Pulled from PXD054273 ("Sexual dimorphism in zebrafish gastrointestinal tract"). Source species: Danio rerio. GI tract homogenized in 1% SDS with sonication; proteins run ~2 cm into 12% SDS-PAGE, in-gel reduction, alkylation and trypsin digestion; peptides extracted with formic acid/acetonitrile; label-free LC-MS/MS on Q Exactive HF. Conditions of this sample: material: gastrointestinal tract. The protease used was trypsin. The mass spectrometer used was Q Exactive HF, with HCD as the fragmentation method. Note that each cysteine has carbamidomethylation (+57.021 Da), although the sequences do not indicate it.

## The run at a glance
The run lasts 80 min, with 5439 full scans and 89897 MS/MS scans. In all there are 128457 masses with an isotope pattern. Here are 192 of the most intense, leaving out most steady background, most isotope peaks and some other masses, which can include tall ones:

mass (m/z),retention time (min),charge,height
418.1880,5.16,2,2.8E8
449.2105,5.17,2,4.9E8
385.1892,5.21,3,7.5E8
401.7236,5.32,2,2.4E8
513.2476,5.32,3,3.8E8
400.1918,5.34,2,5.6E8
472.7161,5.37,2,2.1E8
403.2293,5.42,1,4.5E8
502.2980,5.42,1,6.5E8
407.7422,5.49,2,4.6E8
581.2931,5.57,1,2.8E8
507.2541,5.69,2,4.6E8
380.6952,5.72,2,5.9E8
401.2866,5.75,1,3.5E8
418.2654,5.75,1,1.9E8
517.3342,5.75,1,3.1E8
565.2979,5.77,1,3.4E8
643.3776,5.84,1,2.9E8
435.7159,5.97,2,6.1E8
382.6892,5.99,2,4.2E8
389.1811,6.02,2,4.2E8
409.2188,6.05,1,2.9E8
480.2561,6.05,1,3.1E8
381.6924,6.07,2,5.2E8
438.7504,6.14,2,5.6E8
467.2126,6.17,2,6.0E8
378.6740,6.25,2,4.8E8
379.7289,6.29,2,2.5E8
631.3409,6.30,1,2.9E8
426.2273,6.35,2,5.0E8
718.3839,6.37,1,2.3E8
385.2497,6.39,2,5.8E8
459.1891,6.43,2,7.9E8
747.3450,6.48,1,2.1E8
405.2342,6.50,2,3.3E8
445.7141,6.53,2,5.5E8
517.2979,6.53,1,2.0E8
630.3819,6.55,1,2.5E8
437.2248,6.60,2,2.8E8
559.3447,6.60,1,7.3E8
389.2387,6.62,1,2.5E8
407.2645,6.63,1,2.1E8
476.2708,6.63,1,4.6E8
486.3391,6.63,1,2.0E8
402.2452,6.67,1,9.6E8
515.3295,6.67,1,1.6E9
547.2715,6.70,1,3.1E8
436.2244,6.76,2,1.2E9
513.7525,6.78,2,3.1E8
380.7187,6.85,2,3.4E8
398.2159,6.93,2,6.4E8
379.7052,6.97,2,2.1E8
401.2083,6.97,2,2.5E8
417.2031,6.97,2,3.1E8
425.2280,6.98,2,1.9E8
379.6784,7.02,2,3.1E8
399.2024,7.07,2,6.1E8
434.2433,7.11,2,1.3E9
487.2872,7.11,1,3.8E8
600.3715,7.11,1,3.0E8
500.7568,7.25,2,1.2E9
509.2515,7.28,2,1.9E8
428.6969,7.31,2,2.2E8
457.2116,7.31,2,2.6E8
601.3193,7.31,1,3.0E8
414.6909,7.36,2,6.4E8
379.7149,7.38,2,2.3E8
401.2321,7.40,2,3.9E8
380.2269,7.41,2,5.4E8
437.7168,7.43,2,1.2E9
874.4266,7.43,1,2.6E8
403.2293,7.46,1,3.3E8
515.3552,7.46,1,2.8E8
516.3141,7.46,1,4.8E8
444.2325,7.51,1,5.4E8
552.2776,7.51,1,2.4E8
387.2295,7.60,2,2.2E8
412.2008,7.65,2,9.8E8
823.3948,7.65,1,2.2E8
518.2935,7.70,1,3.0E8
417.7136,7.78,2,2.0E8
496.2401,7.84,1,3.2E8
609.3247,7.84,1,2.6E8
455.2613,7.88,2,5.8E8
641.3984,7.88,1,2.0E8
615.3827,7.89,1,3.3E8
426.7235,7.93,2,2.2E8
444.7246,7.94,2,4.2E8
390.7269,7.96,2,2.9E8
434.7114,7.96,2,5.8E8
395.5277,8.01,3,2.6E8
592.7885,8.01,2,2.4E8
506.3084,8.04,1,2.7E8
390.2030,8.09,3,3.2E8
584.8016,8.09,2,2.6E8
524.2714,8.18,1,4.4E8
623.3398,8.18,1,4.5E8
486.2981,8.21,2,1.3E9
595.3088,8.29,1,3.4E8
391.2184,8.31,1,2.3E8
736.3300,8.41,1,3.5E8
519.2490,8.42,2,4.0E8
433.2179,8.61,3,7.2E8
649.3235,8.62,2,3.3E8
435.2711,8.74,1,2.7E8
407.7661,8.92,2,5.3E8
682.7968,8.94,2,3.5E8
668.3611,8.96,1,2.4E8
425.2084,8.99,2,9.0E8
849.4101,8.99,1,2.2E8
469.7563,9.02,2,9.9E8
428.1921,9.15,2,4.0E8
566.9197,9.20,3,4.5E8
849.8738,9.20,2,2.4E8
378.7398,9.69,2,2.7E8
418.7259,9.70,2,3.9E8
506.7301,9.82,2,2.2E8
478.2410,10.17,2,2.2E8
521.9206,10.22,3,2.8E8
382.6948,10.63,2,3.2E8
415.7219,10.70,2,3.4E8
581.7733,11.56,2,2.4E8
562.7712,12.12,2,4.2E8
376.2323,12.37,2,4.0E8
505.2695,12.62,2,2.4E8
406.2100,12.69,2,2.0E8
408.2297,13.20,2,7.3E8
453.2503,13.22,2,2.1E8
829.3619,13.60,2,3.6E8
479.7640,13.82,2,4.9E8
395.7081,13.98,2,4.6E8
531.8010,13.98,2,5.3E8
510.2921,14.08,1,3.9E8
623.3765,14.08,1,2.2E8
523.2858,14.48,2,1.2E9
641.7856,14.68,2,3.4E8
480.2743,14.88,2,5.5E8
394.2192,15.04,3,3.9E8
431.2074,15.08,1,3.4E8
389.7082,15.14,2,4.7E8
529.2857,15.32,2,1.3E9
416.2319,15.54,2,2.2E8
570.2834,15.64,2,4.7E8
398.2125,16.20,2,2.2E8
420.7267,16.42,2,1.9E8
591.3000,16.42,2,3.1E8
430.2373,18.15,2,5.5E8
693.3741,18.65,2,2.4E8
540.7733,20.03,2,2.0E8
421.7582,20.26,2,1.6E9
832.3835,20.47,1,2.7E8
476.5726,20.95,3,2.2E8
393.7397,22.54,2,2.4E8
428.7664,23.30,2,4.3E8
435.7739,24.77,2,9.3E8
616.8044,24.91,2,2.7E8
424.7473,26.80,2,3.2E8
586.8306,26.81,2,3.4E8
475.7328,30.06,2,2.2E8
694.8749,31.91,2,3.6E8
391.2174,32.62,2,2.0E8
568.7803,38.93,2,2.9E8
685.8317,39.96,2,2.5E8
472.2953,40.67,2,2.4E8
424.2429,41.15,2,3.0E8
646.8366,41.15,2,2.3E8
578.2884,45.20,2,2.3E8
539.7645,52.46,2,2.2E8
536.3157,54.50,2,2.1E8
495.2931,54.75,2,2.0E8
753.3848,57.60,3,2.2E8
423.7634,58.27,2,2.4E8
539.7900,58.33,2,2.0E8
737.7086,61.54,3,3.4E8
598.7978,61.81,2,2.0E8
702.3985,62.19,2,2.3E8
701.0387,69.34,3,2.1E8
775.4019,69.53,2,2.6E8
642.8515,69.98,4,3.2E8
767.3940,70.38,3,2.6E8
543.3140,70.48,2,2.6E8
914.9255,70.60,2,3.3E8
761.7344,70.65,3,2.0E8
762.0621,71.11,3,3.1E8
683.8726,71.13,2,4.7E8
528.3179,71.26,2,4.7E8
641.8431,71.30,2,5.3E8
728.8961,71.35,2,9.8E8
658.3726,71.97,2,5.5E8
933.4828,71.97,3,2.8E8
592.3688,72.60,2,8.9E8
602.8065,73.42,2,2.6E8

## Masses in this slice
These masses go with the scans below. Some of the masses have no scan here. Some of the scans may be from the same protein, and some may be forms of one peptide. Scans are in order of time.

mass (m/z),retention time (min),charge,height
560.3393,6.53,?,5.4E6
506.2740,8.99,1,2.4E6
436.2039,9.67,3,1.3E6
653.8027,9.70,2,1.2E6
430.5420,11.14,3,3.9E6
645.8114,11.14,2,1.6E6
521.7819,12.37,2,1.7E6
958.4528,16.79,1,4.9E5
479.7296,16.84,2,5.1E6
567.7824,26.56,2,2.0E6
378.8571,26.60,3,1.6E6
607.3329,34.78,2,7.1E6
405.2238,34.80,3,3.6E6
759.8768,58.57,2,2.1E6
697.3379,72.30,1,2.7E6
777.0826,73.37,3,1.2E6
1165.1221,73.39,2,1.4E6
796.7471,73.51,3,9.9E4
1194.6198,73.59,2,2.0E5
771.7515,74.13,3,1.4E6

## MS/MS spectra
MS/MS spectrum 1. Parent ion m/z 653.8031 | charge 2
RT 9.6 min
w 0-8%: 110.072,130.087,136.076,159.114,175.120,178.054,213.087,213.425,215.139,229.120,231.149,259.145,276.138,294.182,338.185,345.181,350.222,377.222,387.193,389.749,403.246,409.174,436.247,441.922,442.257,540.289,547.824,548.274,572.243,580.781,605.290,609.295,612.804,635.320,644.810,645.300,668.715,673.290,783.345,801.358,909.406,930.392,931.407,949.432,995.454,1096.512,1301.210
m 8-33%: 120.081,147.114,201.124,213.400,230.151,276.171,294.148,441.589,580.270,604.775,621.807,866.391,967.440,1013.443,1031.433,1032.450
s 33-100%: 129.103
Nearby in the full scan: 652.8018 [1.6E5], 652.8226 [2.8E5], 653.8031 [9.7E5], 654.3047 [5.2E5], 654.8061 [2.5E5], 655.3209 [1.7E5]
Leading candidate: FKTEQTYDM[+15.9949]K, secure, 99%
Peak labels:
* 147.114 = y1
* 294.148 = y2
* 409.174 = y3
* 572.243 = y4
* 673.290 = y5
* 801.358 = y6
* 930.392 = y7
* 1031.433 = y8
* 580.270 = y9++
* 276.171 = b2
* 377.222 = b3
* 1013.443 = b8
* 129.103 = y1-H2O
* 130.087 = y1-NH3
* 230.151 = y2-CH4SO
* 276.138 = y2-H2O
* 783.345 = y6-H2O
* 866.391 = y7-CH4SO
* 967.440 = y8-CH4SO
* 548.274 = y9-CH4SO++
* 259.145 = b2-NH3
* 995.454 = b8-H2O
* 621.807 = p-CH4SO++
* 644.810 = p-H2O++
* 645.300 = p-NH3++
* 120.081 = Imm-F
* 136.076 = Imm-Y

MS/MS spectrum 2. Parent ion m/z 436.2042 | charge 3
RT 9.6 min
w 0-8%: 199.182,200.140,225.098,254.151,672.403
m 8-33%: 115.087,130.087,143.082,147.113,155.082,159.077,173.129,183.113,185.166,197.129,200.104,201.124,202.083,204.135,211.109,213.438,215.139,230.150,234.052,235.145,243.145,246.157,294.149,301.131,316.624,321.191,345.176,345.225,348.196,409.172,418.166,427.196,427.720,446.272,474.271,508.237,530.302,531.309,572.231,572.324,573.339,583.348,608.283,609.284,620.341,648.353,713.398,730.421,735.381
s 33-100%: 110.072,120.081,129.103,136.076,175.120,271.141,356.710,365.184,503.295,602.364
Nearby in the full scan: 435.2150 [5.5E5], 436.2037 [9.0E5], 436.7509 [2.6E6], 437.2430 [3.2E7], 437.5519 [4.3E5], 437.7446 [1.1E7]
Same neutral mass as scan 1, in a different charge state and at about the same time. Shared peaks include scan 1's y1, y2, y3 and y4.
Leading candidate: FKTEQTYDM[+15.9949]K, probable, 90%
Peak labels:
* 147.113 = y1
* 294.149 = y2
* 409.172 = y3
* 572.231 = y4
* 735.381 = b6
* 129.103 = y1-H2O
* 130.087 = y1-NH3
* 230.150 = y2-CH4SO
* 345.176 = y3-CH4SO
* 508.237 = y4-CH4SO
* 120.081 = Imm-F
* 136.076 = Imm-Y

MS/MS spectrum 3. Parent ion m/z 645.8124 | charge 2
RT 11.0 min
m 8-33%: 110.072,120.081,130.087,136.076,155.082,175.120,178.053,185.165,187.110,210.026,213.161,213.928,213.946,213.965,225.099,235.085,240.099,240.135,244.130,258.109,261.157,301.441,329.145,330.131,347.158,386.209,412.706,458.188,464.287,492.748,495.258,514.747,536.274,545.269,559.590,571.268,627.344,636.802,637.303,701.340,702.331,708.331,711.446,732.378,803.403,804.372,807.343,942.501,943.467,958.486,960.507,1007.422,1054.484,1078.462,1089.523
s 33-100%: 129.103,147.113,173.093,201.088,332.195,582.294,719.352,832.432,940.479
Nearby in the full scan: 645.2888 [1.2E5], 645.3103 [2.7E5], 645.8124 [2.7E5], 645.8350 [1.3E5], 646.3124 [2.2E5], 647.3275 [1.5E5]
Leading candidate: AEEQIHSSFNK at M+1, secure, 99%
Peak labels:
* 147.113 = y1
* 261.157 = y2
* 495.258 = y4
* 582.294 = y5
* 719.352 = y6
* 832.432 = y7
* 960.507 = y8
* 1089.523 = y9
* 545.269 = y9++
* 201.088 = b2
* 330.131 = b3
* 458.188 = b4
* 571.268 = b5
* 708.331 = b6
* 129.103 = y1-H2O
* 130.087 = y1-NH3
* 244.130 = y2-NH3
* 701.340 = y6-H2O
* 702.331 = y6-NH3
* 943.467 = y8-NH3
* 536.274 = y9-H2O++
* 173.093 = a2
* 636.802 = p-NH3++
* 225.099 = int. HS
* 240.099 = int. EQ-H2O
* 258.109 = int. EQ
* 110.072 = Imm-H
* 120.081 = Imm-F
* 637.303 = p-NH3++ isotope

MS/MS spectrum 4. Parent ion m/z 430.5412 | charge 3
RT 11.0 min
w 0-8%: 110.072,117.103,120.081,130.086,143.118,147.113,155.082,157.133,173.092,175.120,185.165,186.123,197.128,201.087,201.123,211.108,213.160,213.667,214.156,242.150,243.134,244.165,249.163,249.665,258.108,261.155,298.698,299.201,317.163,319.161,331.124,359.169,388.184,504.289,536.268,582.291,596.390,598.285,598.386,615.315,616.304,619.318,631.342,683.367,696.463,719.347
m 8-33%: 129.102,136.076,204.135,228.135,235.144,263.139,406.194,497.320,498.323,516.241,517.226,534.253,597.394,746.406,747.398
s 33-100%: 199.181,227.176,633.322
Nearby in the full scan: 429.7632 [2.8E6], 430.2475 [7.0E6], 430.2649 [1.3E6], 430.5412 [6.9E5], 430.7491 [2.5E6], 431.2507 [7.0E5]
Leading candidate: AEEQIHSSFNK, favoured, 65%
Peak labels:
* 147.113 = y1
* 261.155 = y2
* 582.291 = y5
* 719.347 = y6
* 201.087 = b2
* 129.102 = y1-H2O
* 130.086 = y1-NH3
* 536.268 = y9-H2O++
* 173.092 = a2
* 110.072 = Imm-H
* 120.081 = Imm-F

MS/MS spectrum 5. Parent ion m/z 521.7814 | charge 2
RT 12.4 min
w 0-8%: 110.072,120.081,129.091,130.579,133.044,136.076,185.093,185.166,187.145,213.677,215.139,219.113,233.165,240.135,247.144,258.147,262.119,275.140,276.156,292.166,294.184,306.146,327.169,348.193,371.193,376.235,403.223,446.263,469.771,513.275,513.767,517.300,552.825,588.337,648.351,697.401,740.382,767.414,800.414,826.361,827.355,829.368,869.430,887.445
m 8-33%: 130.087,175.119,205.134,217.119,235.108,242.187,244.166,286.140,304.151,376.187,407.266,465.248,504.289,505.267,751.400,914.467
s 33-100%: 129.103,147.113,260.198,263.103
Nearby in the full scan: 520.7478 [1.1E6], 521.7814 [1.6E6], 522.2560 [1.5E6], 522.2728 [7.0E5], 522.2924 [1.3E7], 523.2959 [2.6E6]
Leading candidate: KYYAAGLEK, secure, 99%
Peak labels:
* 147.113 = y1
* 276.156 = y2
* 446.263 = y4
* 517.300 = y5
* 588.337 = y6
* 751.400 = y7
* 914.467 = y8
* 292.166 = b2
* 767.414 = b7
* 129.103 = y1-H2O
* 130.087 = y1-NH3
* 258.147 = y2-H2O
* 275.140 = b2-NH3
* 513.275 = p-NH3++
* 306.146 = int. YAA
* 371.193 = int. AGLE
* 136.076 = Imm-Y

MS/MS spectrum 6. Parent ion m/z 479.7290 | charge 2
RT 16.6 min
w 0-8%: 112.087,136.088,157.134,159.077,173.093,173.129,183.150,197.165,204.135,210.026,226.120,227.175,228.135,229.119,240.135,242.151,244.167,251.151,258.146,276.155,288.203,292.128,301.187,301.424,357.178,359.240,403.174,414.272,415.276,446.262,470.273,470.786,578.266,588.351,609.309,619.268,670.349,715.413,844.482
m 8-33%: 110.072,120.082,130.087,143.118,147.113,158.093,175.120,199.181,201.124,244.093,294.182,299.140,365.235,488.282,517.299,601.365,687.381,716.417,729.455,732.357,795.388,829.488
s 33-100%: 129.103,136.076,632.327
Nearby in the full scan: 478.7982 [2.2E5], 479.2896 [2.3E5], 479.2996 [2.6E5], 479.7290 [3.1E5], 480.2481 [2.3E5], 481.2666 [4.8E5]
Leading candidate: YYDAGLEK, secure, 99%
Peak labels:
* 147.113 = y1
* 276.155 = y2
* 446.262 = y4
* 517.299 = y5
* 632.327 = y6
* 795.388 = y7
* 129.103 = y1-H2O
* 130.087 = y1-NH3
* 258.146 = y2-H2O
* 299.140 = a2
* 242.151 = int. AGL
* 244.093 = int. DAG
* 357.178 = int. DAGL
* 136.076 = Imm-Y

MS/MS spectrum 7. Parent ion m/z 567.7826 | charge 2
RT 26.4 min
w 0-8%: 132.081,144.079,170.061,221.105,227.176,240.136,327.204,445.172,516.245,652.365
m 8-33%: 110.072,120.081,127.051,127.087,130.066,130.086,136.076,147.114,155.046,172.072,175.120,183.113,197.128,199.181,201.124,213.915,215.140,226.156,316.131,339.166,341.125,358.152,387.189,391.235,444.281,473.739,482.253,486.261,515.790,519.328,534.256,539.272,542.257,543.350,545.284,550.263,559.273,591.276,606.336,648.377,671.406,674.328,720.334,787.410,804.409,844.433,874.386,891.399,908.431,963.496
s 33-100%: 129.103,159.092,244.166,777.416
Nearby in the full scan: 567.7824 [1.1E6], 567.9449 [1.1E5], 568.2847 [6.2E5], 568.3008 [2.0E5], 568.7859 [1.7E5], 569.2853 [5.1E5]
Leading candidate: GNWEEKFPK, secure, 99%
Peak labels:
* 147.114 = y1
* 244.166 = y2
* 391.235 = y3
* 519.328 = y4
* 648.377 = y5
* 777.416 = y6
* 963.496 = y7
* 482.253 = y7++
* 539.272 = y8++
* 172.072 = b2
* 358.152 = b3
* 891.399 = b7
* 129.103 = y1-H2O
* 130.086 = y1-NH3
* 226.156 = y2-H2O
* 473.739 = y7-NH3++
* 155.046 = b2-NH3
* 341.125 = b3-NH3
* 144.079 = a2
* 559.273 = p-NH3++
* 316.131 = int. WE
* 387.189 = int. EEK
* 445.172 = int. WEE
* 534.256 = int. EEKF
* 120.081 = Imm-F
* 159.092 = Imm-W

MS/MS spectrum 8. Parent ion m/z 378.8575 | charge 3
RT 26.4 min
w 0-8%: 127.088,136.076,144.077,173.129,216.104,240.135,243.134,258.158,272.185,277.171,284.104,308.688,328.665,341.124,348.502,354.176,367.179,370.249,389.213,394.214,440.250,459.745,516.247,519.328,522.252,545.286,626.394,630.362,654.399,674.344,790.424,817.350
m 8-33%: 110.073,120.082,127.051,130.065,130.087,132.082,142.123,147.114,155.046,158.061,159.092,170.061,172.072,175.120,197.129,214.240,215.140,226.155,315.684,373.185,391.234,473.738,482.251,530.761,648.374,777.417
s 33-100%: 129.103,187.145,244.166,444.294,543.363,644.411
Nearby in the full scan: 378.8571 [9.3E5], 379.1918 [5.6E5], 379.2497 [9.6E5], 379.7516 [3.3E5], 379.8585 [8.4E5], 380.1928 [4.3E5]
The same neutral mass as scan 7, at another charge and at about the same time. Shared peaks include scan 7's b2, y1, y2, y3, y4, y5, y6 and y7++.
Leading candidate: GNWEEKFPK, secure, 99%
Peak labels:
* 147.114 = y1
* 244.166 = y2
* 391.234 = y3
* 519.328 = y4
* 648.374 = y5
* 777.417 = y6
* 389.213 = y6++
* 482.251 = y7++
* 172.072 = b2
* 129.103 = y1-H2O
* 130.087 = y1-NH3
* 226.155 = y2-H2O
* 630.362 = y5-H2O
* 315.684 = y5-H2O++
* 473.738 = y7-NH3++
* 530.761 = y8-NH3++
* 155.046 = b2-NH3
* 341.124 = b3-NH3
* 144.077 = a2
* 373.185 = p-NH3+++
* 120.082 = Imm-F
* 159.092 = Imm-W

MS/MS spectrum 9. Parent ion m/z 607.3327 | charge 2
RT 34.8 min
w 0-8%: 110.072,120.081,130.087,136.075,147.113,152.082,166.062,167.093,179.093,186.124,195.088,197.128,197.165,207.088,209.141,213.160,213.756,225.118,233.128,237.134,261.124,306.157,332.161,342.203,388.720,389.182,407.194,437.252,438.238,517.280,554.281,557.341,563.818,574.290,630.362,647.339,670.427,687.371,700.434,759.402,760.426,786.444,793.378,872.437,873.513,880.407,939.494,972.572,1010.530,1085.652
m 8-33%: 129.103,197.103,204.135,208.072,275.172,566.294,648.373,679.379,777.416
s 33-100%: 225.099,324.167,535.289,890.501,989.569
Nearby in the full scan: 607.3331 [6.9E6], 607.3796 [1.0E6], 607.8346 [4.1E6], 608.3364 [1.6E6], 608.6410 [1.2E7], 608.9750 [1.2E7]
Leading candidate: SHVLELPYAGK, secure, 99%
Peak labels:
* 147.113 = y1
* 204.135 = y2
* 275.172 = y3
* 438.238 = y4
* 535.289 = y5
* 648.373 = y6
* 777.416 = y7
* 890.501 = y8
* 989.569 = y9
* 563.818 = y10++
* 225.099 = b2
* 324.167 = b3
* 437.252 = b4
* 566.294 = b5
* 679.379 = b6
* 388.720 = b7++
* 939.494 = b8
* 1010.530 = b9
* 129.103 = y1-H2O
* 130.087 = y1-NH3
* 186.124 = y2-H2O
* 759.402 = y7-H2O
* 207.088 = b2-H2O
* 306.157 = b3-H2O
* 197.103 = a2
* 209.141 = int. HV-CO
* 213.160 = int. VL
* 233.128 = int. PY-CO
* 237.134 = int. HV
* 261.124 = int. PY
* 332.161 = int. PYA
* 342.203 = int. VLE
* 389.182 = int. PYAG
* 110.072 = Imm-H
* 136.075 = Imm-Y

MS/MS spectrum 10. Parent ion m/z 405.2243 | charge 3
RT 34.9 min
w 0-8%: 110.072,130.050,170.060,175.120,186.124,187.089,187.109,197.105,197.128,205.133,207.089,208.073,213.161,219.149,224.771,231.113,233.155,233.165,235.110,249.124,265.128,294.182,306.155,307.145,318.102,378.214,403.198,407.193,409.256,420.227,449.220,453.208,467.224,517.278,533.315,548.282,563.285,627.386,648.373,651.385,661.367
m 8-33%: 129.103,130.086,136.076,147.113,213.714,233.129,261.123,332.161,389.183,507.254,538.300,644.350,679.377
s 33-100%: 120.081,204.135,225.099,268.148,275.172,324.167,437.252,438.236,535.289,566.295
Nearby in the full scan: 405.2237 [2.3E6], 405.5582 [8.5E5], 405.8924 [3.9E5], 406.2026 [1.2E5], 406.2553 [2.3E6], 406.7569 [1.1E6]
The same neutral mass as scan 9, in a different charge state and at about the same time. Recurring here: that scan's b5, b6, y1, y2, y3, y4, y5 and y6.
Leading candidate: SHVLELPYAGK, secure, 99%
Peak labels:
* 147.113 = y1
* 204.135 = y2
* 275.172 = y3
* 438.236 = y4
* 535.289 = y5
* 268.148 = y5++
* 648.373 = y6
* 225.099 = b2
* 324.167 = b3
* 437.252 = b4
* 566.295 = b5
* 679.377 = b6
* 129.103 = y1-H2O
* 130.086 = y1-NH3
* 186.124 = y2-H2O
* 187.109 = y2-NH3
* 420.227 = y4-H2O
* 207.089 = b2-H2O
* 306.155 = b3-H2O
* 548.282 = b5-H2O
* 661.367 = b6-H2O
* 197.105 = a2
* 409.256 = a4
* 538.300 = a5
* 651.385 = a6
* 213.161 = int. VL
* 233.129 = int. PY-CO
* 235.110 = int. YA
* 261.123 = int. PY
* 332.161 = int. PYA
* 389.183 = int. PYAG
* 110.072 = Imm-H
* 136.076 = Imm-Y

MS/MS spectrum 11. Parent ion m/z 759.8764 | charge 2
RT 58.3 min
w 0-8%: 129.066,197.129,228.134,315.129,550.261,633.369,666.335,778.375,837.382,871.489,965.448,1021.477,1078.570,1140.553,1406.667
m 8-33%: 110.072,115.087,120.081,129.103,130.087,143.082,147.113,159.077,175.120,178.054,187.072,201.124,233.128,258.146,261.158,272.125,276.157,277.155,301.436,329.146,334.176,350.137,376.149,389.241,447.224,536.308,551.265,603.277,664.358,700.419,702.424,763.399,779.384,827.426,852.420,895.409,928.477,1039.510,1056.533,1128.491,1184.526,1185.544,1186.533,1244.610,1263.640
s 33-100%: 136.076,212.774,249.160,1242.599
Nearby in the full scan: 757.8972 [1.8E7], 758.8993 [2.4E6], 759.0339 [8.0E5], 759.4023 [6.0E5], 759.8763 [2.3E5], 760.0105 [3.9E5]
Leading candidate: LYGEQTYQFLEK, secure, 99%
Peak labels:
* 147.113 = y1
* 276.157 = y2
* 389.241 = y3
* 536.308 = y4
* 664.358 = y5
* 827.426 = y6
* 928.477 = y7
* 1056.533 = y8
* 1242.599 = y10
* 277.155 = b2
* 334.176 = b3
* 129.103 = y1-H2O
* 130.087 = y1-NH3
* 258.146 = y2-H2O
* 1039.510 = y8-NH3
* 837.382 = b7-H2O
* 965.448 = b8-H2O
* 249.160 = a2
* 159.077 = int. GE-CO
* 187.072 = int. GE
* 261.158 = int. FL
* 315.129 = int. GEQ
* 350.137 = int. YGE
* 120.081 = Imm-F
* 136.076 = Imm-Y

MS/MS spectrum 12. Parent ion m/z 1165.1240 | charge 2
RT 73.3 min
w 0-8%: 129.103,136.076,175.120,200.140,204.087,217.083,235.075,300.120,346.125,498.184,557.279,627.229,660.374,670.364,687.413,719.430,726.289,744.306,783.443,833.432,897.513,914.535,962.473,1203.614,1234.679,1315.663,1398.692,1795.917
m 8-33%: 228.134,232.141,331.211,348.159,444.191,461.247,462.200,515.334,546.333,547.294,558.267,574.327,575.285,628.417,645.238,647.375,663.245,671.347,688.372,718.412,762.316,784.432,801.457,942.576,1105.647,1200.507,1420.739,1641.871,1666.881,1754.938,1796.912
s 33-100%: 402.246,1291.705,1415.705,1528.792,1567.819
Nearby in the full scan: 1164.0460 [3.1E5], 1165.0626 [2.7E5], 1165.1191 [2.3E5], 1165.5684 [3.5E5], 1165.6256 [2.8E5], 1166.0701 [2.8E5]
Leading candidate: NLSM[+15.9949]LIILPDQIEDATTGLQK, secure, 99%
Peak labels:
* 546.333 = y5
* 647.375 = y6
* 718.412 = y7
* 833.432 = y8
* 962.473 = y9
* 1203.614 = y11
* 1415.705 = y13
* 1528.792 = y14
* 1641.871 = y15
* 1754.938 = y16
* 228.134 = b2
* 462.200 = b4
* 575.285 = b5
* 688.372 = b6
* 801.457 = b7
* 914.535 = b8
* 129.103 = y1-H2O
* 1398.692 = y13-NH3
* 444.191 = b4-H2O
* 557.279 = b5-H2O
* 558.267 = b5-NH3
* 670.364 = b6-H2O
* 671.347 = b6-NH3
* 783.443 = b7-H2O
* 784.432 = b7-NH3
* 897.513 = b8-NH3
* 200.140 = a2
* 547.294 = a5
* 660.374 = a6
* 235.075 = int. SM[+15.9949]
* 348.159 = int. LSM[+15.9949]
Looks chimeric with: STESEEVFEGEYNTVLIAVGR [z=2] - y1 175.120, y2 232.141, y3 331.211, y4 402.246, y6 628.417, b6 663.245, b7 762.316, y9 942.576, y11 1234.679, y12 1291.705, y13 1420.739, y14 1567.819, y15 1666.881, y16 1795.917

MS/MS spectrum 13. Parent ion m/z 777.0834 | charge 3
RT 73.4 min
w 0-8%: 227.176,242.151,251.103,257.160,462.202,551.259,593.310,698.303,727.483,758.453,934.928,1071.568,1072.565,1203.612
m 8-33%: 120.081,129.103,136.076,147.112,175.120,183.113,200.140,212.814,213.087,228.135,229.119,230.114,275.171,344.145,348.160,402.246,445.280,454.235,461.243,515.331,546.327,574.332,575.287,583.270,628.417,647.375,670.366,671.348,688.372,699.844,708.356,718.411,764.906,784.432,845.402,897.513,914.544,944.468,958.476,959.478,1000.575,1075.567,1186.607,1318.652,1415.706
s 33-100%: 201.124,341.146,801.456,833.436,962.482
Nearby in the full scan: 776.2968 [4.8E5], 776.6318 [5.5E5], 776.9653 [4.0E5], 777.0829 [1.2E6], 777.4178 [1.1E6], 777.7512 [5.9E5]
The same neutral mass as scan 12, at another charge and at about the same time. Shared peaks include that scan's b8, y5, y6, y7, y8, y9, y11 and y13.
Leading candidate: NLSM[+15.9949]LIILPDQIEDATTGLQK, secure, 99%
Peak labels:
* 147.112 = y1
* 275.171 = y2
* 445.280 = y4
* 546.327 = y5
* 647.375 = y6
* 718.411 = y7
* 833.436 = y8
* 962.482 = y9
* 1075.567 = y10
* 1203.612 = y11
* 1318.652 = y12
* 1415.706 = y13
* 708.356 = y13++
* 764.906 = y14++
* 228.135 = b2
* 462.202 = b4
* 575.287 = b5
* 688.372 = b6
* 801.456 = b7
* 914.544 = b8
* 129.103 = y1-H2O
* 257.160 = y2-H2O
* 944.468 = y9-H2O
* 1186.607 = y11-NH3
* 593.310 = y11-H2O++
* 699.844 = y13-NH3++
* 670.366 = b6-H2O
* 671.348 = b6-NH3
* 784.432 = b7-NH3
* 897.513 = b8-NH3
* 200.140 = a2
* 183.113 = int. LS-H2O
* 201.124 = int. LS
* 213.087 = int. PD
* 227.176 = int. LI
* 242.151 = int. QI
* 341.146 = int. PDQ
* 348.160 = int. LSM[+15.9949]
* 461.243 = int. LSM[+15.9949]L
* 583.270 = int. PDQIE
* 698.303 = int. PDQIED
Looks chimeric with: STESEEVFEGEYNTVLIAVGR [z=3] - y1 175.120, y4 402.246, y5 515.331, y6 628.417, y7 727.483

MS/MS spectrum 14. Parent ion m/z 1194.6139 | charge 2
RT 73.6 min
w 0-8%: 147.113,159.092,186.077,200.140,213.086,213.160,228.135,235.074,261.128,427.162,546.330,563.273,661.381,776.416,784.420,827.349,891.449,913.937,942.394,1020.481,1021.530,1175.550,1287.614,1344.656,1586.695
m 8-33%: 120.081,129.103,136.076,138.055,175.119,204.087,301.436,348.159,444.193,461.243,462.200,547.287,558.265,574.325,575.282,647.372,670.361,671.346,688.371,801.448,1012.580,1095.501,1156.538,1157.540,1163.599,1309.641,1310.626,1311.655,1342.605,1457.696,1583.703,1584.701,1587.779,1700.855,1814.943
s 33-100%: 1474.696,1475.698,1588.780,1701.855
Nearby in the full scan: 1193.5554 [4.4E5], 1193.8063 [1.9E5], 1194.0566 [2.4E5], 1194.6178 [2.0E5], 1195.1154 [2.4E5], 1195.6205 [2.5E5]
Leading candidate: NLSM[+15.9949]LIILPDEIEDETTGLQK, secure, 99%
Peak labels:
* 147.113 = y1
* 546.330 = y5
* 647.372 = y6
* 776.416 = y7
* 891.449 = y8
* 1020.481 = y9
* 1474.696 = y13
* 1587.779 = y14
* 1700.855 = y15
* 228.135 = b2
* 462.200 = b4
* 575.282 = b5
* 688.371 = b6
* 801.448 = b7
* 129.103 = y1-H2O
* 444.193 = b4-H2O
* 558.265 = b5-NH3
* 670.361 = b6-H2O
* 671.346 = b6-NH3
* 784.420 = b7-NH3
* 200.140 = a2
* 547.287 = a5
* 348.159 = int. LSM[+15.9949]
* 461.243 = int. LSM[+15.9949]L
* 1475.698 = y13 isotope
* 1588.780 = y14 isotope
* 1701.855 = y15 isotope

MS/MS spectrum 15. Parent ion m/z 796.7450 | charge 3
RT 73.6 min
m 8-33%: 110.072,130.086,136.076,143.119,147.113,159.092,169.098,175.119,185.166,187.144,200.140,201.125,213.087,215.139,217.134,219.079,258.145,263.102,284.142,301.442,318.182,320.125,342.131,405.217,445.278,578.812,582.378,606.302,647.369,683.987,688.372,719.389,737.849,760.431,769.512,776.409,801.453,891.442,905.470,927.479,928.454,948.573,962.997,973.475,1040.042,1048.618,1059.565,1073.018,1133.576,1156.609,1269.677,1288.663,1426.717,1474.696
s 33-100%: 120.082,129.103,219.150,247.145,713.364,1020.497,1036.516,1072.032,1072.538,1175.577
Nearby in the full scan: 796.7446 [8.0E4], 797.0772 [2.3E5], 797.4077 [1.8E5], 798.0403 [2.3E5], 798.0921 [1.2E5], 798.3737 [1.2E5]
Same neutral mass as scan 14, at another charge and at about the same time. Shared peaks include scan 14's b6, b7, y1, y6, y7, y8, y9 and y13.
Leading candidate: NLSM[+15.9949]LIILPDEIEDETTGLQK, secure, 99%
Peak labels:
* 147.113 = y1
* 445.278 = y4
* 647.369 = y6
* 776.409 = y7
* 891.442 = y8
* 1020.497 = y9
* 1133.576 = y10
* 1474.696 = y13
* 737.849 = y13++
* 688.372 = b6
* 801.453 = b7
* 129.103 = y1-H2O
* 130.086 = y1-NH3
* 258.145 = y2-NH3
* 1072.032 = y19-H2O++
* 1072.538 = y19-NH3++
* 200.140 = a2
* 342.131 = int. PDE

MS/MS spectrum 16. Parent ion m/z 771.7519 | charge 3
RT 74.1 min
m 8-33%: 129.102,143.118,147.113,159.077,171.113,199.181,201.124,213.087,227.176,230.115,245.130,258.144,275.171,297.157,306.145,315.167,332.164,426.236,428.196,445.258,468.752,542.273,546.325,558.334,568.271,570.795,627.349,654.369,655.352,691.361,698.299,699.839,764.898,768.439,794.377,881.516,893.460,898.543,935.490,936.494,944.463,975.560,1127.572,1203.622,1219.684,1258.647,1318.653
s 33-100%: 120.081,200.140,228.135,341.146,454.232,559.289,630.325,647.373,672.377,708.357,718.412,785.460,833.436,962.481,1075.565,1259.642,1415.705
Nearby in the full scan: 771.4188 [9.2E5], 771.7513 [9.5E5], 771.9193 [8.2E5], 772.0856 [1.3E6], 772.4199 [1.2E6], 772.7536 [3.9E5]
Relative to scan 13, the neutral mass is about 15.99 Da lighter. Shared peaks include scan 13's y8, y9, y10, y11, y12, y13, y13++ and y14++. Moved by the same mass: scan 13's b5 to 559.289, b6 to 672.377, b7 to 785.460, b8 to 898.543.
Leading candidate: NLSMLIILPDQIEDATTGLQK, secure, 99%
Peak labels:
* 147.113 = y1
* 275.171 = y2
* 546.325 = y5
* 647.373 = y6
* 718.412 = y7
* 833.436 = y8
* 962.481 = y9
* 1075.565 = y10
* 1203.622 = y11
* 1318.653 = y12
* 1415.705 = y13
* 708.357 = y13++
* 764.898 = y14++
* 228.135 = b2
* 315.167 = b3
* 559.289 = b5
* 672.377 = b6
* 785.460 = b7
* 898.543 = b8
* 129.102 = y1-H2O
* 258.144 = y2-NH3
* 944.463 = y9-H2O
* 699.839 = y13-NH3++
* 297.157 = b3-H2O
* 428.196 = b4-H2O
* 654.369 = b6-H2O
* 655.352 = b6-NH3
* 768.439 = b7-NH3
* 881.516 = b8-NH3
* 200.140 = a2
* 143.118 = int. GL-CO
* 159.077 = int. TG
* 171.113 = int. GL
* 199.181 = int. LI-CO
* 201.124 = int. LS
* 213.087 = int. PD
* 227.176 = int. LI
* 332.164 = int. LSM
* 341.146 = int. PDQ
* 454.232 = int. LPDQ
* 698.299 = int. PDQIED

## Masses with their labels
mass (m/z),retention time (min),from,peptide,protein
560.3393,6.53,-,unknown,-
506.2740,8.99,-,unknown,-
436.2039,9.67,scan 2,FKTEQTYDM[+15.9949]K,a variant or close relative of serpinb14
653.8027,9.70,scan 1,FKTEQTYDM[+15.9949]K,a variant or close relative of serpinb14
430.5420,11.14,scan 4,AEEQIHSSFNK (uncertain),"a variant or close relative of serpinb14, if the peptide is right"
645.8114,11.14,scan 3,AEEQIHSSFNK at M+1,a variant or close relative of serpinb14
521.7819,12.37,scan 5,KYYAAGLEK,a variant or close relative of serpinb14
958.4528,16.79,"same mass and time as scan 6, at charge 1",YYDAGLEK,a variant or close relative of serpinb14
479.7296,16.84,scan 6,YYDAGLEK,a variant or close relative of serpinb14
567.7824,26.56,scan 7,GNWEEKFPK,a variant or close relative of serpinb14
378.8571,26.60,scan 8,GNWEEKFPK,a variant or close relative of serpinb14
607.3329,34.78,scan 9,SHVLELPYAGK,a variant or close relative of serpinb14
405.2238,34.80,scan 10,SHVLELPYAGK,a variant or close relative of serpinb14
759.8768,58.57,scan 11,LYGEQTYQFLEK,a variant or close relative of serpinb14
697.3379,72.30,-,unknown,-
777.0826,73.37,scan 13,NLSM[+15.9949]LIILPDQIEDATTGLQK,a variant or close relative of serpinb14
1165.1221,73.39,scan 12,NLSM[+15.9949]LIILPDQIEDATTGLQK,a variant or close relative of serpinb14
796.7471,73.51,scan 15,NLSM[+15.9949]LIILPDEIEDETTGLQK,a variant or close relative of serpinb14
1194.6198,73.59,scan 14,NLSM[+15.9949]LIILPDEIEDETTGLQK,a variant or close relative of serpinb14
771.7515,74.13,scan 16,NLSMLIILPDQIEDATTGLQK,a variant or close relative of serpinb14

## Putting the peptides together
- Scans 1, 2, 3, 5, 6, 7, 8, 9, 10, 11, 12, 13, 14, 15 and 16: 9 peptides of Serpin B6 (serpinb14, E7EXC4) or of its close relatives. Scan 4 may belong here too.